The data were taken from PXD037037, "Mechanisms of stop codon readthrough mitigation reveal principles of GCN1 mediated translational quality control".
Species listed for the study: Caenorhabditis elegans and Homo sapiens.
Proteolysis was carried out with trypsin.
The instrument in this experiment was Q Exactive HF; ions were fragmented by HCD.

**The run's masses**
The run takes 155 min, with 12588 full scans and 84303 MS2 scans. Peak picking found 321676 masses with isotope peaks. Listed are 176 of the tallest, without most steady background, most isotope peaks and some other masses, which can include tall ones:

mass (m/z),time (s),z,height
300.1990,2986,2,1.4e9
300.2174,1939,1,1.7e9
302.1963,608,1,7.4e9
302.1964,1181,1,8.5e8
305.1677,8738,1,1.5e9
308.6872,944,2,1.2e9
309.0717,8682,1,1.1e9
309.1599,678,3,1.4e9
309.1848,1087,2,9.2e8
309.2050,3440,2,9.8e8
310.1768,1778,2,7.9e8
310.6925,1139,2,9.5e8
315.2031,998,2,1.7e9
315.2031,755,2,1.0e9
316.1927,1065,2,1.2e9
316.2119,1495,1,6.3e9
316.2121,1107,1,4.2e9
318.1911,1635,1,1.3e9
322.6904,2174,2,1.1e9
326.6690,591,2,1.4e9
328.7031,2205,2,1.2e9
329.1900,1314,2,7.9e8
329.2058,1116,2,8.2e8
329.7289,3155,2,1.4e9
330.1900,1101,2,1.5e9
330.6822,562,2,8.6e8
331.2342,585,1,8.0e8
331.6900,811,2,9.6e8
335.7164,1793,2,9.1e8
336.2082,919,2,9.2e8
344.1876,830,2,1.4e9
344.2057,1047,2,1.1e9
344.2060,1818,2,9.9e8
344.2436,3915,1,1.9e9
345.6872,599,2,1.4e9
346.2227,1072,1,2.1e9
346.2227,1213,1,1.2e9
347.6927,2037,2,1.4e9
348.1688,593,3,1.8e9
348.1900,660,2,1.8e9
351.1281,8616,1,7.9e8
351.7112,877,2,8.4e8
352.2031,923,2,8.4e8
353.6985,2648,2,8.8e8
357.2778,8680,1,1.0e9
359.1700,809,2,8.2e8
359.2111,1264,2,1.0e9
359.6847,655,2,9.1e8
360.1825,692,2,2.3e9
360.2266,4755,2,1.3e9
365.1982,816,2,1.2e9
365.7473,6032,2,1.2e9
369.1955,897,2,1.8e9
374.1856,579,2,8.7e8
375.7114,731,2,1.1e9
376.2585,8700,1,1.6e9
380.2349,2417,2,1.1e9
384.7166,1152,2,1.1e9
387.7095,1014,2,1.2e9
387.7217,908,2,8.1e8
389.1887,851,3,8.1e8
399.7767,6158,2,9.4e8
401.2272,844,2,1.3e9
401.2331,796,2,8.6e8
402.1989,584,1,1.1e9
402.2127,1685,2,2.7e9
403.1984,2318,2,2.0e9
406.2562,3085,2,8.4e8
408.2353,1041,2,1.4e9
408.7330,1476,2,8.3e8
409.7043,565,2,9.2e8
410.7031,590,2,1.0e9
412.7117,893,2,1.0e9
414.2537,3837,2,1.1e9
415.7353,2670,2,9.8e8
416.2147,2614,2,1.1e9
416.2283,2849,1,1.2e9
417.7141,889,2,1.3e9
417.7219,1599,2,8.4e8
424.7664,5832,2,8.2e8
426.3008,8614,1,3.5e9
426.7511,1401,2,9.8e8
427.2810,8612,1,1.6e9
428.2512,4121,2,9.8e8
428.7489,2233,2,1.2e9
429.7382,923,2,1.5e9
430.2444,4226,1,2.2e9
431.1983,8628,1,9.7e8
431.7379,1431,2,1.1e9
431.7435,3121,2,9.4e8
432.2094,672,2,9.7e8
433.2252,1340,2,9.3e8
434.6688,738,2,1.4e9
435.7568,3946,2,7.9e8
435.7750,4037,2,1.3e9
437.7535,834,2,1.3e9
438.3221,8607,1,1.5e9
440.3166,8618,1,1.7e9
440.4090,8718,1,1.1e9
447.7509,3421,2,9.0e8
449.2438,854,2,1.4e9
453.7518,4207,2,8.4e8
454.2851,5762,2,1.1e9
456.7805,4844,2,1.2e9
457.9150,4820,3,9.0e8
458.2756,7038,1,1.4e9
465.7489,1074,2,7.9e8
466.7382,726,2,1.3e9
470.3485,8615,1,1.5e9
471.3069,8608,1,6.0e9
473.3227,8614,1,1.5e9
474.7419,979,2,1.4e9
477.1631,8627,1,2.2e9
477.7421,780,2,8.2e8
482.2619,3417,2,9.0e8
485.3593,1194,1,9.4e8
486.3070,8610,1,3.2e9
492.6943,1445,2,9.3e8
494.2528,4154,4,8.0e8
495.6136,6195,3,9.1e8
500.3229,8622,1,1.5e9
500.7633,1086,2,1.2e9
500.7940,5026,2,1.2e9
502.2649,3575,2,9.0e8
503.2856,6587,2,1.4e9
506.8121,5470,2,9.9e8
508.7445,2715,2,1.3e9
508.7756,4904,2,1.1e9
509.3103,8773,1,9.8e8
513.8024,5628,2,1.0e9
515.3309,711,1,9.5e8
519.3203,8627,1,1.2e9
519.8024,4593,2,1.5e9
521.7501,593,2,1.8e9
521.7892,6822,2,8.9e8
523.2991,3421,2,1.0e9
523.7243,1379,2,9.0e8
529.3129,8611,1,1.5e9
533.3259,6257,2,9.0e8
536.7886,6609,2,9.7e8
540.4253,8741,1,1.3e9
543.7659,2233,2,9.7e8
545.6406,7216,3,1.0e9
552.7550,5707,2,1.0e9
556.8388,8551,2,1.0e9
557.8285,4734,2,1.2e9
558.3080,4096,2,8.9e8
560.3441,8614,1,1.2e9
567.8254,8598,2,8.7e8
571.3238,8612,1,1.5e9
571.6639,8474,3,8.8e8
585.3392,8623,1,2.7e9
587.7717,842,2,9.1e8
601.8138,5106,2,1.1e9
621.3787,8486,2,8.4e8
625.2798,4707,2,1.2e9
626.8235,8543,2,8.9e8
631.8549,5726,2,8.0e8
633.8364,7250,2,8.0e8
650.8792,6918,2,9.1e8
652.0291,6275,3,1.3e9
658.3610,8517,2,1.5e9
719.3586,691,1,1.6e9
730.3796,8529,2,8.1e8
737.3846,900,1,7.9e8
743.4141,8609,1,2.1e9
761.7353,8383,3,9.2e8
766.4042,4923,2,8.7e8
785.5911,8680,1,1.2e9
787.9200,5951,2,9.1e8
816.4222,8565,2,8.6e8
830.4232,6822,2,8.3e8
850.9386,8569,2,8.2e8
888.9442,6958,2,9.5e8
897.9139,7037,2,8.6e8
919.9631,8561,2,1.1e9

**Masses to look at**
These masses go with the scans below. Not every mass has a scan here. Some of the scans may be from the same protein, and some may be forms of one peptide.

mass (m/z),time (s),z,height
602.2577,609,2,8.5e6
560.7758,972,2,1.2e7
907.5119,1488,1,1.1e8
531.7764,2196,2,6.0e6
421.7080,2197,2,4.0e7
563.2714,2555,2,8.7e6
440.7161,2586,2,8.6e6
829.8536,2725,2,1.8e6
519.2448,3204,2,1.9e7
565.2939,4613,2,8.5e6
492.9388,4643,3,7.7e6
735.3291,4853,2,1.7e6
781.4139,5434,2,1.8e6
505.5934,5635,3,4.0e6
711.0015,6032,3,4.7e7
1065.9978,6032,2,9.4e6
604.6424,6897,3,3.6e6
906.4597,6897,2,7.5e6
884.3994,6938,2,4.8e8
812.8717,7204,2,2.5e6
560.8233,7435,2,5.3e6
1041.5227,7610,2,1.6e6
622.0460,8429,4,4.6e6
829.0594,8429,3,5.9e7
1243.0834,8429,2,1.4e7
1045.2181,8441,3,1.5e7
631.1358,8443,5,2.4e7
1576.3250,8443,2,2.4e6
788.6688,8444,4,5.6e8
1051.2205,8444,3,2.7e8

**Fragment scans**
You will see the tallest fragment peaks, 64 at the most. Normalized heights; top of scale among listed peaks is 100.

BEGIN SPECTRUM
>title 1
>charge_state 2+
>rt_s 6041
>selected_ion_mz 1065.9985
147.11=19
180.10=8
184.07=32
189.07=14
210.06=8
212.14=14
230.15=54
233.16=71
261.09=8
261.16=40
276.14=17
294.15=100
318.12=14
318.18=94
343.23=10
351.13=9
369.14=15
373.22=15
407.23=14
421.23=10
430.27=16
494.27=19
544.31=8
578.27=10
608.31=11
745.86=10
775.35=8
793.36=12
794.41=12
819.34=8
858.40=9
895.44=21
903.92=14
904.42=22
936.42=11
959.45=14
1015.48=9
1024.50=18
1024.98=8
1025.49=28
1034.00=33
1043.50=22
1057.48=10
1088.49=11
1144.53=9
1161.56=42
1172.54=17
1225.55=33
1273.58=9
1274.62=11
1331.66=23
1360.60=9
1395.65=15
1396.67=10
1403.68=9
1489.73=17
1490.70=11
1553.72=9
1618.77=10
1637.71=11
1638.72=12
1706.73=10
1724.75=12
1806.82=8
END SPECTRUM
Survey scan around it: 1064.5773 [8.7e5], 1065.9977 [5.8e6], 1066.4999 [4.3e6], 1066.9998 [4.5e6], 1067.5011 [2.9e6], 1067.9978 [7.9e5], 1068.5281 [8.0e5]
What it could be:
#1 FLGMESAGIHETSYNSIM(ox)K - 99%
Protein: Actin-4 (act-4, P10986) (or a close relative)
Matched peaks: {"147.11": "y1", "294.15": "y2", "407.23": "y3", "494.27": "y4", "608.31": "y5", "858.40": "y7", "959.45": "y8", "1088.49": "y9", "1225.55": "y10", "1395.65": "y12", "1553.72": "y14", "261.16": "b2", "318.18": "b3", "578.27": "b5", "793.36": "b8", "1043.50": "b10", "1172.54": "b11", "1273.58": "b12", "1360.60": "b13", "1637.71": "b15", "1724.75": "b16", "230.15": "y2-CH4SO", "276.14": "y2-H2O", "343.23": "y3-CH4SO", "544.31": "y5-CH4SO", "794.41": "y7-CH4SO", "1024.50": "y9-CH4SO", "1161.56": "y10-CH4SO", "1331.66": "y12-CH4SO", "1489.73": "y14-CH4SO", "1618.77": "y15-CH4SO", "1806.82": "y17-CH4SO", "775.35": "b8-H2O", "1025.49": "b10-H2O", "1706.73": "b16-H2O", "233.16": "a2", "1034.00": "parent-CH4SO^2", "1057.48": "parent-NH3^2", "189.07": "int(GM)", "261.09": "int(ME)", "1638.72": "b15 M+1"}

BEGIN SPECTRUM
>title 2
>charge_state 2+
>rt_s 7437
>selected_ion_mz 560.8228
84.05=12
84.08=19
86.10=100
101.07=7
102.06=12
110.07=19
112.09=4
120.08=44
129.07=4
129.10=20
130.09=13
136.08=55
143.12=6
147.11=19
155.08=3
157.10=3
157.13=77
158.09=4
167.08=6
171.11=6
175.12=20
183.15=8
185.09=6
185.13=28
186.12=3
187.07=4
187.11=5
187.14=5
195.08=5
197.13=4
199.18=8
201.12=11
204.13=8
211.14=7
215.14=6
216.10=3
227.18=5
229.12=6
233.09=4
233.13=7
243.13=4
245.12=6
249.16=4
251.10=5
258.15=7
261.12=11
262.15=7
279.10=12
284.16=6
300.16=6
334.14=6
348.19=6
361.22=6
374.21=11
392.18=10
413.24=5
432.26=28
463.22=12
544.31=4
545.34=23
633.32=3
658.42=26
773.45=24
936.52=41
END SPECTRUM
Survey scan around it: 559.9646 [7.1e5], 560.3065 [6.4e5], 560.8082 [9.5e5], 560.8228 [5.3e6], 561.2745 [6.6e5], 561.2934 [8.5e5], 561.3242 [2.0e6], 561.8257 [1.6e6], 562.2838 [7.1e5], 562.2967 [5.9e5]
What it could be:
#1 AIYDLIAVSR - 99%
Protein: Ubiquitin carboxyl-terminal hydrolase (usp-4, V6CJY2)
Matched peaks: {"175.12": "y1", "262.15": "y2", "361.22": "y3", "432.26": "y4", "545.34": "y5", "658.42": "y6", "773.45": "y7", "936.52": "y8", "185.13": "b2", "348.19": "b3", "463.22": "b4", "158.09": "y1-NH3", "245.12": "y2-NH3", "157.13": "a2", "143.12": "int(AV-CO)", "171.11": "int(AV)", "187.11": "int(VS)", "199.18": "int(LI-CO)", "201.12": "int(DL-CO)", "227.18": "int(LI)", "229.12": "int(DL)", "251.10": "int(YD-CO)", "258.15": "int(AVS)", "279.10": "int(YD)", "392.18": "int(IYD)", "413.24": "int(DLIA)", "86.10": "imm L/I", "112.09": "imm R-NH3", "136.08": "imm Y"}

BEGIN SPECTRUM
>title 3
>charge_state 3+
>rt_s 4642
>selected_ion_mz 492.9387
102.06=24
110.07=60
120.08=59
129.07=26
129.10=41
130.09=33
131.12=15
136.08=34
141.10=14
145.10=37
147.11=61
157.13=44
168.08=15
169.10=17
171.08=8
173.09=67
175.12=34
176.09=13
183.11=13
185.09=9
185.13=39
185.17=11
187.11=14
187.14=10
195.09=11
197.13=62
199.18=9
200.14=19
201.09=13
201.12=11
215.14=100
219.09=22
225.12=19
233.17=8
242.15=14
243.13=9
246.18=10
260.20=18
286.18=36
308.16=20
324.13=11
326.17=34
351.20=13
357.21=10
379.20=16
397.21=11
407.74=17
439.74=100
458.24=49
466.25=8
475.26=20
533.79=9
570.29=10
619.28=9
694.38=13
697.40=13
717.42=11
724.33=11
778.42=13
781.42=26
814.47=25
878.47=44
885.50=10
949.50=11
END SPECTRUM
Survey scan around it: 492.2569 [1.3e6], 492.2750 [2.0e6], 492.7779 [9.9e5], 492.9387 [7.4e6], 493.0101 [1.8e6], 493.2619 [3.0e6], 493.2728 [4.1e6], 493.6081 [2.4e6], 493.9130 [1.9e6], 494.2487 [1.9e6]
What it could be:
#1 EITALAPSTM(ox)K(cm)IK - 75%
#2 anything else - 25%
Protein: Actin-4 (act-4, P10986) (or a close relative), if the peptide is right
Matched peaks: {"147.11": "y1", "260.20": "y2", "694.38": "y5", "781.42": "y6", "878.47": "y7", "439.74": "y7^2", "949.50": "y8", "475.26": "y8^2", "243.13": "b2", "129.10": "y1-H2O", "130.09": "y1-NH3", "717.42": "y6-CH4SO", "814.47": "y7-CH4SO", "407.74": "y7-CH4SO^2", "885.50": "y8-CH4SO", "466.25": "y8-H2O^2", "225.12": "b2-H2O", "326.17": "b3-H2O", "397.21": "b4-H2O", "102.06": "a1", "215.14": "a2", "286.18": "int(ITA)", "357.21": "int(TALA)"}

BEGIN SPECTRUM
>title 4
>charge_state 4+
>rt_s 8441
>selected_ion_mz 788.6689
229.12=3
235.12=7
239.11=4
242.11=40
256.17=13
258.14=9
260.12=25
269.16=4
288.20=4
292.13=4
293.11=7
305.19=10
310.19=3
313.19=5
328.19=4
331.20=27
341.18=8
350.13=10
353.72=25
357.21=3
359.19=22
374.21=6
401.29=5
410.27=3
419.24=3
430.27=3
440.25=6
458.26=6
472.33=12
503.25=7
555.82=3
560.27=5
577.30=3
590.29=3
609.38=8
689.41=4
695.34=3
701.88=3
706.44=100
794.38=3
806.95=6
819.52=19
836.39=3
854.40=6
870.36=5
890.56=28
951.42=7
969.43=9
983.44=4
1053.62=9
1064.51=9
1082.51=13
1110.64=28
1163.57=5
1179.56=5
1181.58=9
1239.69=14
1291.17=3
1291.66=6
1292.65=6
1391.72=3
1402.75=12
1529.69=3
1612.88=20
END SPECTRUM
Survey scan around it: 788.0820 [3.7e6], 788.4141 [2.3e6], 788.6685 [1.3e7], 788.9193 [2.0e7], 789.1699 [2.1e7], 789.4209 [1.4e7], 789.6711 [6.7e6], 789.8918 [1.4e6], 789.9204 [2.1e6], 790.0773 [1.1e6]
What it could be:
#1 TTGVVLDSGDGVTHTVPIYEGYALPHAILR - 99%
Protein: Actin-4 (act-4, P10986) (or a close relative)
Matched peaks: {"288.20": "y2", "401.29": "y3", "472.33": "y4", "609.38": "y5", "305.19": "y5^2", "706.44": "y6", "353.72": "y6^2", "819.52": "y7", "410.27": "y7^2", "890.56": "y8", "1053.62": "y9", "1110.64": "y10", "555.82": "y10^2", "1239.69": "y11", "1402.75": "y12", "701.88": "y12^2", "1612.88": "y14", "806.95": "y14^2", "1291.17": "y24^2", "260.12": "b3", "359.19": "b4", "458.26": "b5", "689.41": "y6-NH3", "242.11": "b3-H2O", "341.18": "b4-H2O", "440.25": "b5-H2O", "331.20": "a4", "430.27": "a5", "229.12": "int(LD)", "235.12": "int(PH)", "239.11": "int(TH)", "256.17": "int(GVV)", "258.14": "int(TGV)", "292.13": "int(GYA)", "293.11": "int(YE)", "328.19": "int(VLD)", "350.13": "int(YEG)", "357.21": "int(TGVV)", "374.21": "int(PIY)", "419.24": "int(ALPH)", "503.25": "int(PIYE)", "560.27": "int(PIYEG)"}

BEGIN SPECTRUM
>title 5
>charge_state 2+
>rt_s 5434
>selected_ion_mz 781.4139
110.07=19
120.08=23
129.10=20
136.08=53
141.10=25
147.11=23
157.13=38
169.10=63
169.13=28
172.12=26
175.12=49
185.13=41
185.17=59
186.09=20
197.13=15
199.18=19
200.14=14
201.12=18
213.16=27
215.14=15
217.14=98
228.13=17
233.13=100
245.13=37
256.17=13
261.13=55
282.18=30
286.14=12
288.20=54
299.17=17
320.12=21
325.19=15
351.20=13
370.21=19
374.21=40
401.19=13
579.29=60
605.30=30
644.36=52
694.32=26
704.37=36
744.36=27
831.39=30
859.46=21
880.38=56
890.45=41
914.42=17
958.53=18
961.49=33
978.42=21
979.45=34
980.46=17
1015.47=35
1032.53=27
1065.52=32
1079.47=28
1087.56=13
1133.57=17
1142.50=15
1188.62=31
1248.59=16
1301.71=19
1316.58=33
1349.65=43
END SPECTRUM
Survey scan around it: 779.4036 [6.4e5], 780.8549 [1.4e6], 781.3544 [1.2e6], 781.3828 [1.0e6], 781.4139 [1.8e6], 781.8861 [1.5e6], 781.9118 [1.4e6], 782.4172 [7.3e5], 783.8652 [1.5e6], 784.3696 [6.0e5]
What it could be:
#1 M(ox)ILTEVSQPTEGIK - 99%
Protein: Methylosome subunit pICln (icln-1, G5EG22)
Matched peaks: {"147.11": "y1", "644.36": "y6", "859.46": "y8", "958.53": "y9", "1087.56": "y10", "1188.62": "y11", "1301.71": "y12", "261.13": "b2", "374.21": "b3", "129.10": "y1-H2O", "197.13": "b2-CH4SO", "233.13": "a2"}
Likely co-fragmented peptide: VITDTAAWVQSQSR (2+), giving y1 175.12, b2 213.16, y5 605.30, y6 704.37, y7 890.45, y8 961.49, y9 1032.53, y12 1349.65

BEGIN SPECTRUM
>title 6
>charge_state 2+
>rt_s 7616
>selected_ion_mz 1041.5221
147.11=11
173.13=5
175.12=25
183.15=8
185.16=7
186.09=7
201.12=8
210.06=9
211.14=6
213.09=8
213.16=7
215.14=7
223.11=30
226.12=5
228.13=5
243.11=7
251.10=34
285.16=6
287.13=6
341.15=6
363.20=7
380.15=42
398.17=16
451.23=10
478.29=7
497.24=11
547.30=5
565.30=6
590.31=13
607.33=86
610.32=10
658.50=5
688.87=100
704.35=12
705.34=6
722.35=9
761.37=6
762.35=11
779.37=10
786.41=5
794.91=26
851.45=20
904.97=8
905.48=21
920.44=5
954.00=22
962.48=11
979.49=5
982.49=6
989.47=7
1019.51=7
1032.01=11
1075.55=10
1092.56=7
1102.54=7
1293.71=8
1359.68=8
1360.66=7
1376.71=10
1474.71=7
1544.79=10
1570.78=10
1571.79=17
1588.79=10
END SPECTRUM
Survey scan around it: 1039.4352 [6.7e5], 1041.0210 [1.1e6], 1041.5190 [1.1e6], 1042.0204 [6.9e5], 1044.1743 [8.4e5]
What it could be:
#1 SYELPDGQVITVGN(deam)ERFR as its M+1 isotope - 80%
#2 anything else - 20%
Protein: Actin-4 (act-4, P10986) (or a close relative), if the peptide is right
Matched peaks: {"175.12": "y1", "478.29": "y3", "607.33": "y4", "722.35": "y5", "779.37": "y6", "979.49": "y8", "1092.56": "y9", "1376.71": "y12", "688.87": "y12^2", "1588.79": "y14", "794.91": "y14^2", "851.45": "y15^2", "251.10": "b2", "380.15": "b3", "989.47": "b9", "1102.54": "b10", "1359.68": "b13", "1474.71": "b14", "590.31": "y4-NH3", "704.35": "y5-H2O", "705.34": "y5-NH3", "761.37": "y6-H2O", "762.35": "y6-NH3", "962.48": "y8-NH3", "1075.55": "y9-NH3", "1570.78": "y14-H2O", "1571.79": "y14-NH3", "786.41": "y14-NH3^2", "223.11": "a2", "1032.01": "parent-H2O^2", "173.13": "int(TV-CO)", "183.15": "int(LP-CO)", "185.16": "int(VI-CO)", "186.09": "int(GQ)", "201.12": "int(TV)", "211.14": "int(LP)", "213.09": "int(PD)", "213.16": "int(VI)", "215.14": "int(IT)", "228.13": "int(QV)", "285.16": "int(GQV)", "398.17": "int(PDGQ)", "497.24": "int(PDGQV)", "610.32": "int(PDGQVI)"}

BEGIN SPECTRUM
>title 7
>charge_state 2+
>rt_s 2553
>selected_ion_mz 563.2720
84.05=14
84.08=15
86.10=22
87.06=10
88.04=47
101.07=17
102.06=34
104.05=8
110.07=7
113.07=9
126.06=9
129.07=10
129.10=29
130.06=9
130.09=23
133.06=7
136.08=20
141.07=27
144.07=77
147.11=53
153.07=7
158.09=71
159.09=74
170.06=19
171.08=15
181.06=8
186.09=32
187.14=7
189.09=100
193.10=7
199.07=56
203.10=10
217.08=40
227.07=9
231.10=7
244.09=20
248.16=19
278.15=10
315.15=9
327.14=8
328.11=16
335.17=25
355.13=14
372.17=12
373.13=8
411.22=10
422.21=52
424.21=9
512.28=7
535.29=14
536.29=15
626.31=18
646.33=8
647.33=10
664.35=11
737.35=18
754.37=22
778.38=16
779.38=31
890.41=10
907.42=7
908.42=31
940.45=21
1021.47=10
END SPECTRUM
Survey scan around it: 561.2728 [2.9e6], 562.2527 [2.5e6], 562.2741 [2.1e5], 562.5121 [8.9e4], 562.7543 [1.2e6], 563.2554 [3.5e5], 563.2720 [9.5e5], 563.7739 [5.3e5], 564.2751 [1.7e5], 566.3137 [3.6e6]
What it could be:
#1 NAWQNTYTK - 99%
Protein: Secreted protein (nspg-10, Q19591)
Matched peaks: {"147.11": "y1", "248.16": "y2", "411.22": "y3", "626.31": "y5", "754.37": "y6", "940.45": "y7", "186.09": "b2", "372.17": "b3", "129.10": "y1-H2O", "130.09": "y1-NH3", "737.35": "y6-NH3", "87.06": "a1", "158.09": "a2", "84.05": "imm Q-NH3", "84.08": "imm K-NH3", "101.07": "imm Q", "136.08": "imm Y", "159.09": "imm W"}

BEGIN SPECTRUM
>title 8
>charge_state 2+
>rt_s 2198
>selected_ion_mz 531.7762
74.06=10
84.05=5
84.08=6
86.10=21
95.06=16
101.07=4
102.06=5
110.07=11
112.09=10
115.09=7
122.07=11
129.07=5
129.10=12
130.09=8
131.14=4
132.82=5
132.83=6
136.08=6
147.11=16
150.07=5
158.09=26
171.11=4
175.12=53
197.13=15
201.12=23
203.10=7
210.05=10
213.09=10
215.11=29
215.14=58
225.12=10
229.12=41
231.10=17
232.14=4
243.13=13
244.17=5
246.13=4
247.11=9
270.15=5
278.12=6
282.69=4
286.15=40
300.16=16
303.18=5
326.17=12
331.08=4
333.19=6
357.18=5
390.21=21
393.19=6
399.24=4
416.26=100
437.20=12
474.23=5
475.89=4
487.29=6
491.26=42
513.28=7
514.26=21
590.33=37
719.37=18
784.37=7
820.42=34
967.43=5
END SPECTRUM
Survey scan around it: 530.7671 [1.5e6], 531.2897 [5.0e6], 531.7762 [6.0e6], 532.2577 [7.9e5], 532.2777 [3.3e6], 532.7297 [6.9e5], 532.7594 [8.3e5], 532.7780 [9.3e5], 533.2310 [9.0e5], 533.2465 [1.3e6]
What it could be:
#1 ELTEVTGGTR - 99%
Protein: CYtochrome P450 family (cyp-34a8, O44658)
Matched peaks: {"175.12": "y1", "333.19": "y3", "390.21": "y4", "491.26": "y5", "590.33": "y6", "719.37": "y7", "820.42": "y8", "243.13": "b2", "158.09": "y1-NH3", "474.23": "y5-NH3", "225.12": "b2-H2O", "326.17": "b3-H2O", "102.06": "a1", "215.14": "a2", "74.06": "imm T", "84.05": "imm E-H2O", "86.10": "imm L/I", "112.09": "imm R-NH3"}

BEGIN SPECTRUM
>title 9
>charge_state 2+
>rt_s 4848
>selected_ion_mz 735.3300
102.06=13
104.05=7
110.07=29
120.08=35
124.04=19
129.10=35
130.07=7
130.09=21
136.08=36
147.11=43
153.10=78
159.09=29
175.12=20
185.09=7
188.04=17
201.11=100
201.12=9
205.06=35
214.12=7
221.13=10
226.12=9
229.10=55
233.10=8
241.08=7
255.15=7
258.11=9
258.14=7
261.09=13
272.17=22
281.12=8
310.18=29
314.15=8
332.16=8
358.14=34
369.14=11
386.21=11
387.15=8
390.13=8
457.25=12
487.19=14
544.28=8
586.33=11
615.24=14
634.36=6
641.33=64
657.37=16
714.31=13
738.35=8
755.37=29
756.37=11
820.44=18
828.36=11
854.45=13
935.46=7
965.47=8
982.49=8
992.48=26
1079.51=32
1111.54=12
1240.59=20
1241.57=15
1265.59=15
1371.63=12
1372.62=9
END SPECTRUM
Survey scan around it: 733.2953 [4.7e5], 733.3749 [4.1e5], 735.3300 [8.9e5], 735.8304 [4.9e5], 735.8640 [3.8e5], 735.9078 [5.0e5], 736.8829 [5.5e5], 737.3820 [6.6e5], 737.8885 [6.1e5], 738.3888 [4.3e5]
What it could be:
#1 GM(ox)WSGDYASINPR - 99%
Protein: Ubiquitin carboxyl-terminal hydrolase (usp-4, V6CJY2)
Matched peaks: {"175.12": "y1", "272.17": "y2", "386.21": "y3", "586.33": "y5", "657.37": "y6", "820.44": "y7", "935.46": "y8", "992.48": "y9", "1079.51": "y10", "1265.59": "y11", "205.06": "b2", "255.15": "y2-NH3", "104.05": "imm M", "136.08": "imm Y", "159.09": "imm W"}

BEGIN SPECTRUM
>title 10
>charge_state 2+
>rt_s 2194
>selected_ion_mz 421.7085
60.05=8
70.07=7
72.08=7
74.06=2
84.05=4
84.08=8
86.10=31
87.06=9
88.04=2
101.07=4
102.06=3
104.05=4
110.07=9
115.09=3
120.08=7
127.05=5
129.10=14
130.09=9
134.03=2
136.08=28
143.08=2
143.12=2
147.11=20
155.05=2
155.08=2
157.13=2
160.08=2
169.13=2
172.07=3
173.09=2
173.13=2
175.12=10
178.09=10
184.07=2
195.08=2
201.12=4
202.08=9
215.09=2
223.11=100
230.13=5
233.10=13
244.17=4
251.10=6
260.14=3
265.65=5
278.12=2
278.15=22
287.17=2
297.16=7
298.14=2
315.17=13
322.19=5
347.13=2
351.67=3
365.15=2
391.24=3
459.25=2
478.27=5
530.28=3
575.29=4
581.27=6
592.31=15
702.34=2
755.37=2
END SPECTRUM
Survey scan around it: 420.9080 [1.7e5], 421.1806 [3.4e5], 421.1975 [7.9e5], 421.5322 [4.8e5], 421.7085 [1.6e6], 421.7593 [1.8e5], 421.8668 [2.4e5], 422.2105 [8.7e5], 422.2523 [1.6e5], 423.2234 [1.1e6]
What it could be:
#1 SYNSIMK - 99%
Protein: Actin-4 (act-4, P10986) (or a close relative)
Matched peaks: {"147.11": "y1", "278.15": "y2", "391.24": "y3", "478.27": "y4", "592.31": "y5", "755.37": "y6", "251.10": "b2", "365.15": "b3", "129.10": "y1-H2O", "130.09": "y1-NH3", "260.14": "y2-H2O", "575.29": "y5-NH3", "347.13": "b3-H2O", "60.05": "a1", "223.11": "a2", "173.13": "int(SI-CO)", "184.07": "int(NS-H2O)", "201.12": "int(SI)", "202.08": "int(NS)", "297.16": "int(NSI-H2O)", "315.17": "int(NSI)", "84.08": "imm K-NH3", "86.10": "imm L/I", "87.06": "imm N", "104.05": "imm M", "136.08": "imm Y"}

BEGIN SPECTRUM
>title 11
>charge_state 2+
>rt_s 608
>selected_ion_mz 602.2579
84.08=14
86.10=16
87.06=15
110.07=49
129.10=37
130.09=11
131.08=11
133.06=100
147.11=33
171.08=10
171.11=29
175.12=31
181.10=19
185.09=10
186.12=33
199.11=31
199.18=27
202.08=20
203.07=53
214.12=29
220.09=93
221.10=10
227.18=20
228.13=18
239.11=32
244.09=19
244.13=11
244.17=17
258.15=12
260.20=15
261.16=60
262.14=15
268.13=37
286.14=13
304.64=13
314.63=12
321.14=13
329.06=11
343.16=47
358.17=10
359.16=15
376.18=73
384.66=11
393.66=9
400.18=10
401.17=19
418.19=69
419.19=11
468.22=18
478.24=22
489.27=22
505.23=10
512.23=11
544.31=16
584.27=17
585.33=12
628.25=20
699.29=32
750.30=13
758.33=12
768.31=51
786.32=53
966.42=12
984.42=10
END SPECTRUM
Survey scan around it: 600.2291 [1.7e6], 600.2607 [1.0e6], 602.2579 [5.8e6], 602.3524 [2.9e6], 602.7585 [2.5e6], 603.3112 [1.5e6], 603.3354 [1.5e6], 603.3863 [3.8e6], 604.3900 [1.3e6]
What it could be:
#1 HTTQC(cam)ASPTSN - 99%
Protein: Secreted protein (nspg-10, Q19591)
Matched peaks: {"133.06": "y1", "220.09": "y2", "321.14": "y3", "418.19": "y4", "505.23": "y5", "239.11": "b2", "468.22": "b4", "628.25": "b5", "314.63": "b5^2", "699.29": "b6", "786.32": "b7", "393.66": "b7^2", "984.42": "b9", "202.08": "y2-H2O", "203.07": "y2-NH3", "400.18": "y4-H2O", "401.17": "y4-NH3", "221.10": "b2-H2O", "768.31": "b7-H2O", "384.66": "b7-H2O^2", "966.42": "b9-H2O", "758.33": "a7", "171.11": "int(PT-CO)", "181.10": "int(PT-H2O)", "185.09": "int(SP)", "199.11": "int(PT)", "268.13": "int(SPT-H2O)", "286.14": "int(SPT)", "87.06": "imm N", "110.07": "imm H"}

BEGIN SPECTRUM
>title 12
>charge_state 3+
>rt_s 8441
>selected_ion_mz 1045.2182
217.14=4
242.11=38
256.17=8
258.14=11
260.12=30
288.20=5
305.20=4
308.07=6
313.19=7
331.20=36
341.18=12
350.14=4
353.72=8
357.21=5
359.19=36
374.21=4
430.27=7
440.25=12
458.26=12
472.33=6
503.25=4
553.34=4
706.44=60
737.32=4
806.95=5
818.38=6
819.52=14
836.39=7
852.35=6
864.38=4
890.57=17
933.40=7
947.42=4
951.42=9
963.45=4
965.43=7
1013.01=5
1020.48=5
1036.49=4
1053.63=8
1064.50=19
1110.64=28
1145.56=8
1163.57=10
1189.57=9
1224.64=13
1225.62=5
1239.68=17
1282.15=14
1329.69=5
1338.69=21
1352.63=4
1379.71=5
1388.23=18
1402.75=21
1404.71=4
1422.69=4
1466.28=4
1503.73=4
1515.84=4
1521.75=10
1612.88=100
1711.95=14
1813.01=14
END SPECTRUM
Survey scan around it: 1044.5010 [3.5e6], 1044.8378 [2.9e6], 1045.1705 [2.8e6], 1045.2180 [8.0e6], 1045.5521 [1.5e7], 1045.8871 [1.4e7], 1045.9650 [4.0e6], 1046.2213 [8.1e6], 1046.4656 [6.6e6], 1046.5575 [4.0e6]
Relative to scan 4, this peptide measures about 18.01 Da lighter. Shared peaks include scan 4's y7, y8, y9, y10, y11, y12, y14 and y14^2. Moved by the same mass, divided by the ion's charge: that scan's y24^2 to 1282.15.
What it could be:
#1 TTGVVLDSGD(-h2o)GVTHTVPIYEGYALPHAILR - 50%
#2 TTGVVLDSGDGVT(-h2o)HTVPIYEGYALPHAILR - 25%
#3 TTGVVLDS(-h2o)GDGVTHTVPIYEGYALPHAILR - 5%
#4 anything else - 20%
Protein: Actin-4 (act-4, P10986) (or a close relative)
Matched peaks (first sequence): {"288.20": "y2", "305.20": "y5^2", "706.44": "y6", "353.72": "y6^2", "819.52": "y7", "890.57": "y8", "1053.63": "y9", "1110.64": "y10", "1239.68": "y11", "1402.75": "y12", "1515.84": "y13", "1612.88": "y14", "806.95": "y14^2", "1711.95": "y15", "1813.01": "y16", "1224.64": "y23^2", "1282.15": "y24^2", "1338.69": "y25^2", "1388.23": "y26^2", "1466.28": "y28^2", "260.12": "b3", "359.19": "b4", "458.26": "b5", "1422.69": "b15", "1521.75": "b16", "1329.69": "y25-H2O^2", "1379.71": "y26-NH3^2", "242.11": "b3-H2O", "341.18": "b4-H2O", "440.25": "b5-H2O", "553.34": "b6-H2O", "1503.73": "b16-H2O", "331.20": "a4", "430.27": "a5", "256.17": "int(GVV)", "258.14": "int(TGV)", "350.14": "int(YEG)", "357.21": "int(TGVV)", "374.21": "int(PIY)", "503.25": "int(PIYE)"}

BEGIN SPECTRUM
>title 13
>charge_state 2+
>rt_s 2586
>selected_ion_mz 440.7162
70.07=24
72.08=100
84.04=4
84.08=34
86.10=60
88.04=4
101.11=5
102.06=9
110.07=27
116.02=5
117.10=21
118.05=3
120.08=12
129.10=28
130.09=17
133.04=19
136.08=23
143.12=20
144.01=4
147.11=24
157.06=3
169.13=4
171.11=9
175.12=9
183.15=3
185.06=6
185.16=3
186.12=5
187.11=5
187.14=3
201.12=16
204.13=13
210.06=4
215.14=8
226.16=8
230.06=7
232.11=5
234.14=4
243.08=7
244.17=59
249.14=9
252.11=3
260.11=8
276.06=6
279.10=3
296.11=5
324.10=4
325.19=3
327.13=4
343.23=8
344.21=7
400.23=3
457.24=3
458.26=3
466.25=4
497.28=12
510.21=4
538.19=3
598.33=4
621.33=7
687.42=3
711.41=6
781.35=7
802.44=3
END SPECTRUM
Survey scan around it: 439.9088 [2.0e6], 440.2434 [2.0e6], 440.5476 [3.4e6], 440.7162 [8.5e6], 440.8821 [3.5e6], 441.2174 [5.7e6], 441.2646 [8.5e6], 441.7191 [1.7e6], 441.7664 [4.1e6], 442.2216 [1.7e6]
What it could be:
#1 VC(cam)YDVPK - 99%
Protein: Major facilitator superfamily (MFS) profile domain-containing protein (C46C2.2, Q18655)
Matched peaks: {"147.11": "y1", "244.17": "y2", "343.23": "y3", "458.26": "y4", "621.33": "y5", "781.35": "y6", "260.11": "b2", "538.19": "b4", "129.10": "y1-H2O", "130.09": "y1-NH3", "226.16": "y2-H2O", "232.11": "a2", "70.07": "imm P", "72.08": "imm V", "84.08": "imm K-NH3", "88.04": "imm D", "101.11": "imm K", "133.04": "imm C(cam)", "136.08": "imm Y"}

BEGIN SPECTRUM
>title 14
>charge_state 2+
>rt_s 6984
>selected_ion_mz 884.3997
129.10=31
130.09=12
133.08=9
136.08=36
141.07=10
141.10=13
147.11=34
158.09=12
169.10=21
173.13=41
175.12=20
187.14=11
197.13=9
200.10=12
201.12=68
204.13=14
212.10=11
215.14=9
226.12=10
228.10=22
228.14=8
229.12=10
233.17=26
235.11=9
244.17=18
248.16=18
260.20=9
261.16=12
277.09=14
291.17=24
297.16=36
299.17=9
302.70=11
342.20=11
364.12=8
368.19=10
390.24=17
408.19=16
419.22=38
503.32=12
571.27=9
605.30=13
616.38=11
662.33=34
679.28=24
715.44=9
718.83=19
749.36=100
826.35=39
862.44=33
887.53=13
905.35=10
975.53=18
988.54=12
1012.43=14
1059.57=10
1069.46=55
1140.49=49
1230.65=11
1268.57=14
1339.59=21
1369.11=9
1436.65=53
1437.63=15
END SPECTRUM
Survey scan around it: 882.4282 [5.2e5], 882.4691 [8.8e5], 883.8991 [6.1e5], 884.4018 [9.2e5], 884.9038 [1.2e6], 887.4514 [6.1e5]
What it could be:
#1 TVMPAQAGWFGC(cam)Q(deam)SAR - 95%
Protein: Secreted protein (nspg-10, Q19591)
Matched peaks: {"175.12": "y1", "679.28": "y6", "826.35": "y7", "1012.43": "y8", "1069.46": "y9", "1140.49": "y10", "1339.59": "y12", "1436.65": "y13", "718.83": "y13^2", "201.12": "b2", "158.09": "y1-NH3", "173.13": "a2", "297.16": "int(PAQ)", "368.19": "int(PAQA)"}

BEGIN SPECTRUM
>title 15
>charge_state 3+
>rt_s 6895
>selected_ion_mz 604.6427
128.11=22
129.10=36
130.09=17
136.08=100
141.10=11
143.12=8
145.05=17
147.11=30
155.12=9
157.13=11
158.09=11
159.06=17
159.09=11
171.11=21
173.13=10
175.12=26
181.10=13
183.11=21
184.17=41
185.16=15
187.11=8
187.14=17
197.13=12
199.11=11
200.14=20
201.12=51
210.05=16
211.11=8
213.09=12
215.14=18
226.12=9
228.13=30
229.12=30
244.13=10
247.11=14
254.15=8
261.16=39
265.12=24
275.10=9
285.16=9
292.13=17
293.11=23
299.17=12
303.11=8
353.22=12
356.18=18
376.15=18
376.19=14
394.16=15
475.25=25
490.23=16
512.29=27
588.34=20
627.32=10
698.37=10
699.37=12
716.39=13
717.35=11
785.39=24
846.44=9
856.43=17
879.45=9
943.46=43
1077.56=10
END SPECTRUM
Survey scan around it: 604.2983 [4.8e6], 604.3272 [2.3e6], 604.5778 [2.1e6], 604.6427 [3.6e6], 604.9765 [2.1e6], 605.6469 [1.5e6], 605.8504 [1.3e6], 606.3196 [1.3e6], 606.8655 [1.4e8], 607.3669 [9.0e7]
What it could be:
#1 VEYETLPTYQIVDNK - 99%
Protein: Secreted protein (nspg-10, Q19591)
Matched peaks: {"147.11": "y1", "261.16": "y2", "376.19": "y3", "475.25": "y4", "588.34": "y5", "716.39": "y6", "879.45": "y7", "1077.56": "y9", "229.12": "b2", "129.10": "y1-H2O", "130.09": "y1-NH3", "244.13": "y2-NH3", "698.37": "y6-H2O", "699.37": "y6-NH3", "211.11": "b2-H2O", "717.35": "b6-H2O", "201.12": "a2", "376.15": "int(YET-H2O)", "394.16": "int(YET)", "490.23": "int(PTYQ)", "136.08": "imm Y"}
Likely co-fragmented peptide: INAVVLHPDNITAISASADSHIR (4+), giving y1 175.12, b2 228.13, b3 299.17, y4 512.29, y5 627.32, y7 785.39, y8 856.43, y9 943.46

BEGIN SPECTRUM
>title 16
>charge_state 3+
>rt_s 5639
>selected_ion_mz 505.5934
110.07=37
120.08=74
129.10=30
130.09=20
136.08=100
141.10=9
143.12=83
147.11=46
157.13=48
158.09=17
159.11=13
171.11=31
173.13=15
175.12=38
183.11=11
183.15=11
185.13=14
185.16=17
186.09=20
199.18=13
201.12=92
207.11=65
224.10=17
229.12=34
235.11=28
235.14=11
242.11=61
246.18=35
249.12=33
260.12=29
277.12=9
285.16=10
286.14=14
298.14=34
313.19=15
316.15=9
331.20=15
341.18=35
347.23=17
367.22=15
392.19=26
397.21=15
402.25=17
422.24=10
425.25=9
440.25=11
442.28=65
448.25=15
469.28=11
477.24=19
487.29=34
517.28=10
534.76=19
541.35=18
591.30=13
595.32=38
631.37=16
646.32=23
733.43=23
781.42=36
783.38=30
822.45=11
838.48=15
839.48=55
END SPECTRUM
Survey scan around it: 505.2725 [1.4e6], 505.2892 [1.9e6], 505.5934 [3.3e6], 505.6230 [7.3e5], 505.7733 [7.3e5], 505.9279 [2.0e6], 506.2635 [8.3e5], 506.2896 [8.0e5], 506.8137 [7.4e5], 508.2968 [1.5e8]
What it could be:
#1 AYVLDGLHEDLNR - 99%
Protein: Ubiquitin carboxyl-terminal hydrolase (usp-4, V6CJY2)
Matched peaks: {"175.12": "y1", "402.25": "y3", "517.28": "y4", "646.32": "y5", "783.38": "y6", "392.19": "y6^2", "477.24": "y8^2", "534.76": "y9^2", "591.30": "y10^2", "235.11": "b2", "158.09": "y1-NH3", "207.11": "a2", "286.14": "int(LDG)", "110.07": "imm H", "136.08": "imm Y"}

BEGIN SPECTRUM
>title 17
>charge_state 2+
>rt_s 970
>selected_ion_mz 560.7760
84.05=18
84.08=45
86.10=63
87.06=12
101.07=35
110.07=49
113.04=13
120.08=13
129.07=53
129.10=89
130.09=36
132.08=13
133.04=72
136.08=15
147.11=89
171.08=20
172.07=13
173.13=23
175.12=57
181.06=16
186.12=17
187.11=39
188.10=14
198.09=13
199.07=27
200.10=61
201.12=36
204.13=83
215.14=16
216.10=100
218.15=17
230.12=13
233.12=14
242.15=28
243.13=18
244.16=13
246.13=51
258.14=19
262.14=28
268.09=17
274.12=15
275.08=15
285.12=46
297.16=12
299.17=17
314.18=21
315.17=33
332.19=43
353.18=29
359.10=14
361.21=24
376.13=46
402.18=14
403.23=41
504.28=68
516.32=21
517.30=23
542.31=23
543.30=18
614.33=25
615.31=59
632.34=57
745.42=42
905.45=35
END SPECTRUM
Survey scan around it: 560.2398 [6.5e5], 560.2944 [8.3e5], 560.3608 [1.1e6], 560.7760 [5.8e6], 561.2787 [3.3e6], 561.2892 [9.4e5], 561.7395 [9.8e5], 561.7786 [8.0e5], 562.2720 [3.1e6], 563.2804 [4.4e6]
What it could be:
#1 TNC(cam)IQTAQGK - 99%
Protein: Major facilitator superfamily (MFS) profile domain-containing protein (C46C2.2, Q18655)
Matched peaks: {"147.11": "y1", "204.13": "y2", "332.19": "y3", "403.23": "y4", "504.28": "y5", "632.34": "y6", "745.42": "y7", "905.45": "y8", "216.10": "b2", "376.13": "b3", "129.10": "y1-H2O", "130.09": "y1-NH3", "186.12": "y2-H2O", "187.11": "y2-NH3", "314.18": "y3-H2O", "315.17": "y3-NH3", "614.33": "y6-H2O", "615.31": "y6-NH3", "198.09": "b2-H2O", "199.07": "b2-NH3", "359.10": "b3-NH3", "188.10": "a2", "200.10": "int(AQ)", "230.12": "int(QT)", "242.15": "int(IQ)", "246.13": "int(C(cam)I-CO)", "274.12": "int(C(cam)I)", "275.08": "int(NC(cam))", "402.18": "int(C(cam)IQ)", "84.05": "imm Q-NH3", "84.08": "imm K-NH3", "86.10": "imm L/I", "87.06": "imm N", "101.07": "imm Q", "133.04": "imm C(cam)"}

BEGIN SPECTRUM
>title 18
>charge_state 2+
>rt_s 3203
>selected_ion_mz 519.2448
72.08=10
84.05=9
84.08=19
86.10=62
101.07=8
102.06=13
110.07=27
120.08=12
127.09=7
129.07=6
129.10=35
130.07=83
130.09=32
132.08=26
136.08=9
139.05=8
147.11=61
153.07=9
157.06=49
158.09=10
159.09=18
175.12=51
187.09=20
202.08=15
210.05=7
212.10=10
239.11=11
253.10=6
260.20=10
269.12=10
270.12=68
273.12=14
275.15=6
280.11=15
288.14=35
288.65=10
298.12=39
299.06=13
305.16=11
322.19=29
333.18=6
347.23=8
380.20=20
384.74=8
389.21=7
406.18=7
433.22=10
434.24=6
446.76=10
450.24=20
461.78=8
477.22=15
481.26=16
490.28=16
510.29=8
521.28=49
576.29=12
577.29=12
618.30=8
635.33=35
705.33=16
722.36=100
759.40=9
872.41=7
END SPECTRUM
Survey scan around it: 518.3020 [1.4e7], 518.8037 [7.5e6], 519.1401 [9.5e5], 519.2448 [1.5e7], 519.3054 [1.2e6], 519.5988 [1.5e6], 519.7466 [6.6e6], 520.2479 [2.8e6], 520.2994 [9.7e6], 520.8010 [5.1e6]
What it could be:
#1 EWSNAQFR - 99%
Protein: Secreted protein (nspg-10, Q19591)
Matched peaks: {"175.12": "y1", "322.19": "y2", "450.24": "y3", "521.28": "y4", "635.33": "y5", "722.36": "y6", "158.09": "y1-NH3", "305.16": "y2-NH3", "433.22": "y3-NH3", "618.30": "y5-NH3", "705.33": "y6-NH3", "298.12": "b2-H2O", "102.06": "a1", "288.14": "a2", "273.12": "int(SNA)", "84.05": "imm E-H2O", "101.07": "imm Q", "120.08": "imm F", "159.09": "imm W"}

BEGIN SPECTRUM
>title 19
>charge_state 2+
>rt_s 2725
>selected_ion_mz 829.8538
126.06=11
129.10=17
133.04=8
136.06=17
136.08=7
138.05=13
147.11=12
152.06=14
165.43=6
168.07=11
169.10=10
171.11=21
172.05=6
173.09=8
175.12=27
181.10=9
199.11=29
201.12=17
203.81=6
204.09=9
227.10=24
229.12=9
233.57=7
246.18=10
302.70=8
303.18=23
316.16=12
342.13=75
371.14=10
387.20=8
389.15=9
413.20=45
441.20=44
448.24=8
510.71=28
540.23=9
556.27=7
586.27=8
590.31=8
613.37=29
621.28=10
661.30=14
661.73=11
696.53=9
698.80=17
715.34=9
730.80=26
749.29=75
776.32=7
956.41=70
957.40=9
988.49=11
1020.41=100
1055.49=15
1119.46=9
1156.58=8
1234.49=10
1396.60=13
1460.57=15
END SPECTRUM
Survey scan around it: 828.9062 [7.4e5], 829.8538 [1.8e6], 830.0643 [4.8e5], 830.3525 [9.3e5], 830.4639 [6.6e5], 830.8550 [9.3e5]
What it could be:
#1 PTPEDVPM(ox)DENDAGR - 99%
Protein: Ubiquitin carboxyl-terminal hydrolase (usp-4, V6CJY2)
Matched peaks: {"175.12": "y1", "303.18": "y3", "661.30": "y6", "776.32": "y7", "1020.41": "y9", "510.71": "y9^2", "1119.46": "y10", "1234.49": "y11", "1460.57": "y13", "730.80": "y13^2", "199.11": "b2", "540.23": "b5", "956.41": "y9-CH4SO", "1396.60": "y13-CH4SO", "698.80": "y13-CH4SO^2", "181.10": "b2-H2O", "621.28": "b6-H2O", "171.11": "a2", "342.13": "int(PED)", "441.20": "int(PEDV)"}

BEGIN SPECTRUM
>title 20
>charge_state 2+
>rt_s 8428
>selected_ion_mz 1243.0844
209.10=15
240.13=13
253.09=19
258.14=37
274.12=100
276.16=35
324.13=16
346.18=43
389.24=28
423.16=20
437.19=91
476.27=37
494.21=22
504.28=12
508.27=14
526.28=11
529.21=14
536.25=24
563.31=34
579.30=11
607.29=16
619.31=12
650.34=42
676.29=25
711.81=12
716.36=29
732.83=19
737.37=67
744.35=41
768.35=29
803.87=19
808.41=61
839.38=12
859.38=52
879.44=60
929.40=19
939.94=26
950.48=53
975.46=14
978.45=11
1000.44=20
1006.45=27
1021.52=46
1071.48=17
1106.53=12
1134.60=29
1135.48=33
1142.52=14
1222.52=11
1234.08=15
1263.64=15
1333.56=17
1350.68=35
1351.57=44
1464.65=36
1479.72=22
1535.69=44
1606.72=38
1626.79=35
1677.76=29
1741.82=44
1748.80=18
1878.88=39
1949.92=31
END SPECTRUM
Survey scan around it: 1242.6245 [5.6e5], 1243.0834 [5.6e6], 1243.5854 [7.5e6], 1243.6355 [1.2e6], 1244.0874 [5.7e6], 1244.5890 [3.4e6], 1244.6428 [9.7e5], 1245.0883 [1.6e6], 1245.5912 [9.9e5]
What it could be:
#1 LC(cam)YVAHDFESELAAAASSSSLEK - 99%
Protein: a variant or close relative of Actin-4 (act-4, P10986)
Matched peaks: {"276.16": "y2", "389.24": "y3", "476.27": "y4", "563.31": "y5", "650.34": "y6", "737.37": "y7", "808.41": "y8", "879.44": "y9", "950.48": "y10", "1021.52": "y11", "1134.60": "y12", "1263.64": "y13", "1350.68": "y14", "1479.72": "y15", "1626.79": "y16", "1741.82": "y17", "1878.88": "y18", "939.94": "y18^2", "1949.92": "y19", "975.46": "y19^2", "1106.53": "y21^2", "274.12": "b2", "437.19": "b3", "536.25": "b4", "607.29": "b5", "744.35": "b6", "859.38": "b7", "1006.45": "b8", "1222.52": "b10", "1351.57": "b11", "676.29": "b11^2", "1464.65": "b12", "732.83": "b12^2", "1535.69": "b13", "768.35": "b13^2", "1606.72": "b14", "803.87": "b14^2", "1677.76": "b15", "839.38": "b15^2", "1748.80": "b16", "258.14": "y2-H2O", "1333.56": "b11-H2O", "579.30": "a5", "716.36": "a6", "978.45": "a8", "1234.08": "parent-H2O^2", "209.10": "int(AH)", "253.09": "int(HD)", "324.13": "int(AHD)", "494.21": "int(C(cam)YVA)", "529.21": "int(HDFE)"}

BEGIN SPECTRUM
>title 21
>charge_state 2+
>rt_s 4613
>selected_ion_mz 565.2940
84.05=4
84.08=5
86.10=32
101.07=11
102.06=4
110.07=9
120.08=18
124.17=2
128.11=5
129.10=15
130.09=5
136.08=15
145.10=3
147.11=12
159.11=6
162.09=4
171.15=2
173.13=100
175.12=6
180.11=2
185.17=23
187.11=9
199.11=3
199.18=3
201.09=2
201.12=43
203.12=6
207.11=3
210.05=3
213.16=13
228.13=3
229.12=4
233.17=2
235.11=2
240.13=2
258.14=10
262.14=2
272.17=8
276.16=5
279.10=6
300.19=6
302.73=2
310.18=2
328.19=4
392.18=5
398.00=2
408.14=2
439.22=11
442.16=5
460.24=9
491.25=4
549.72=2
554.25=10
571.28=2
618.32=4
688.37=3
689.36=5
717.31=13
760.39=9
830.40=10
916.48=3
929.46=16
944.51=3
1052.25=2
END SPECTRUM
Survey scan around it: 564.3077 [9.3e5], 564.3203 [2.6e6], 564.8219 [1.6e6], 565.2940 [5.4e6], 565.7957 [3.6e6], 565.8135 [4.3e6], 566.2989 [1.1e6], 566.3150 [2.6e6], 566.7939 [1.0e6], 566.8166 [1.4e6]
What it could be:
#1 TVVLYDYEK - 99%
Protein: Pre-mRNA-processing factor 19 (prp-19, Q10051)
Matched peaks: {"147.11": "y1", "276.16": "y2", "439.22": "y3", "554.25": "y4", "717.31": "y5", "830.40": "y6", "929.46": "y7", "201.12": "b2", "300.19": "b3", "129.10": "y1-H2O", "130.09": "y1-NH3", "258.14": "y2-H2O", "173.13": "a2", "185.17": "int(VL-CO)", "213.16": "int(VL)", "279.10": "int(YD)", "392.18": "int(LYD)", "408.14": "int(DYE)", "442.16": "int(YDY)", "491.25": "int(VLYD)", "84.05": "imm E-H2O", "84.08": "imm K-NH3", "86.10": "imm L/I", "102.06": "imm E", "136.08": "imm Y"}

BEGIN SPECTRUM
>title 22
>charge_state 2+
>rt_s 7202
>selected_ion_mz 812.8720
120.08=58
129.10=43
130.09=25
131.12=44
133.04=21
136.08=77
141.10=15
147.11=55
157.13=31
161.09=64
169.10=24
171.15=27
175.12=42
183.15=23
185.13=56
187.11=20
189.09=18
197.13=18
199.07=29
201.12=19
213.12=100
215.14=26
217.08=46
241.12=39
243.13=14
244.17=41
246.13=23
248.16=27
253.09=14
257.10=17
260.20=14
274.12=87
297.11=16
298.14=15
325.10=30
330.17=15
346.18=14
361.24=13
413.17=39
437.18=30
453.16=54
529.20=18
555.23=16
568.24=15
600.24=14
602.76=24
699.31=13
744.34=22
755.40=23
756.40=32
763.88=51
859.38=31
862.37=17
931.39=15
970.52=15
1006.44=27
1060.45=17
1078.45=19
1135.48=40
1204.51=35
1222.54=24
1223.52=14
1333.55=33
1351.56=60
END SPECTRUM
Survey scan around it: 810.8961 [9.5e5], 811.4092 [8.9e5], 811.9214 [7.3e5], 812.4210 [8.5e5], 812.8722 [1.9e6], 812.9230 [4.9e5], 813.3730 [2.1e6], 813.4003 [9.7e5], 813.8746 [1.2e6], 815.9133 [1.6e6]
Against scan 20, the neutral mass is about 860.42 Da lighter. Shared peaks include scan 20's b2, b3, b6, b7, b8, b10 and b11. Shifted by that mass: scan 20's y11 to 161.09 (y2 here).
What it could be:
#1 LC(cam)YVAHDFESELAA - 99%
Protein: a variant or close relative of Actin-4 (act-4, P10986)
Matched peaks: {"161.09": "y2", "274.12": "b2", "437.18": "b3", "744.34": "b6", "859.38": "b7", "1006.44": "b8", "1135.48": "b9", "568.24": "b9^2", "1222.54": "b10", "1351.56": "b11", "1204.51": "b10-H2O", "602.76": "b10-H2O^2", "1333.55": "b11-H2O", "246.13": "a2", "330.17": "int(SEL)", "529.20": "int(HDFE)", "120.08": "imm F", "133.04": "imm C(cam)", "136.08": "imm Y"}

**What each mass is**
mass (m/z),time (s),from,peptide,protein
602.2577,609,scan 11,HTTQC(cam)ASPTSN,nspg-10
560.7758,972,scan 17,TNC(cam)IQTAQGK,C46C2.2
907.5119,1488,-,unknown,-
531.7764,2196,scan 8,ELTEVTGGTR,cyp-34a8
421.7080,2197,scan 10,SYNSIMK,act-4 (or a close relative)
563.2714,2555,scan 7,NAWQNTYTK,nspg-10
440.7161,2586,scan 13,VC(cam)YDVPK,C46C2.2
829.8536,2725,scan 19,PTPEDVPM(ox)DENDAGR,usp-4
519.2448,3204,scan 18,EWSNAQFR,nspg-10
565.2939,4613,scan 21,TVVLYDYEK,prp-19
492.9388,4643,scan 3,EITALAPSTM(ox)K(cm)IK (uncertain),"act-4 (or a close relative), if the peptide is right"
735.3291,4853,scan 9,GM(ox)WSGDYASINPR,usp-4
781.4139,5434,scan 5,M(ox)ILTEVSQPTEGIK,icln-1
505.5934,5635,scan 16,AYVLDGLHEDLNR,usp-4
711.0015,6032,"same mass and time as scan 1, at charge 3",FLGMESAGIHETSYNSIM(ox)K,act-4 (or a close relative)
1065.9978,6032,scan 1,FLGMESAGIHETSYNSIM(ox)K,act-4 (or a close relative)
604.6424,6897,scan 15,VEYETLPTYQIVDNK,nspg-10
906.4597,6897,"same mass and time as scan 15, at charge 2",VEYETLPTYQIVDNK,nspg-10
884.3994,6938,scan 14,TVMPAQAGWFGC(cam)Q(deam)SAR,nspg-10
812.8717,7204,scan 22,LC(cam)YVAHDFESELAA,a variant or close relative of act-4
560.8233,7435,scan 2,AIYDLIAVSR,usp-4
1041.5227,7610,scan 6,SYELPDGQVITVGN(deam)ERFR as its M+1 isotope (uncertain),"act-4 (or a close relative), if the peptide is right"
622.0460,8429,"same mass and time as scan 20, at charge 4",LC(cam)YVAHDFESELAAAASSSSLEK,a variant or close relative of act-4
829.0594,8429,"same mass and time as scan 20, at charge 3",LC(cam)YVAHDFESELAAAASSSSLEK,a variant or close relative of act-4
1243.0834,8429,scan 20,LC(cam)YVAHDFESELAAAASSSSLEK,a variant or close relative of act-4
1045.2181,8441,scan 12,TTGVVLDSGD(-h2o)GVTHTVPIYEGYALPHAILR (site uncertain),act-4 (or a close relative)
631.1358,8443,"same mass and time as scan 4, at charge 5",TTGVVLDSGDGVTHTVPIYEGYALPHAILR,act-4 (or a close relative)
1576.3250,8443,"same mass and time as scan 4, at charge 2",TTGVVLDSGDGVTHTVPIYEGYALPHAILR,act-4 (or a close relative)
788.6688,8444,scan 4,TTGVVLDSGDGVTHTVPIYEGYALPHAILR,act-4 (or a close relative)
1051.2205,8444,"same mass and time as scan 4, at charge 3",TTGVVLDSGDGVTHTVPIYEGYALPHAILR,act-4 (or a close relative)

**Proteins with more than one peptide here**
- Scans 1, 4, 10, 12, 20 and 22: 5 peptides of Actin-4 (act-4, P10986) or of its close relatives. Scans 3 and 6 may belong here too.
- Scans 2, 9, 16 and 19: 4 peptides of Ubiquitin carboxyl-terminal hydrolase (usp-4, V6CJY2). These scans cover residues 2-16, 414-426, 452-464 and 865-874 of its 980 residues.
- Scans 7, 11, 14, 15 and 18: 5 peptides of Secreted protein (nspg-10, Q19591). These scans cover residues 177-185, 190-213, 217-227 and 240-254 of its 266 residues.
- Scans 13 and 17: 2 peptides of Major facilitator superfamily (MFS) profile domain-containing protein (C46C2.2, Q18655). These scans cover residues 41-57 of its 520 residues.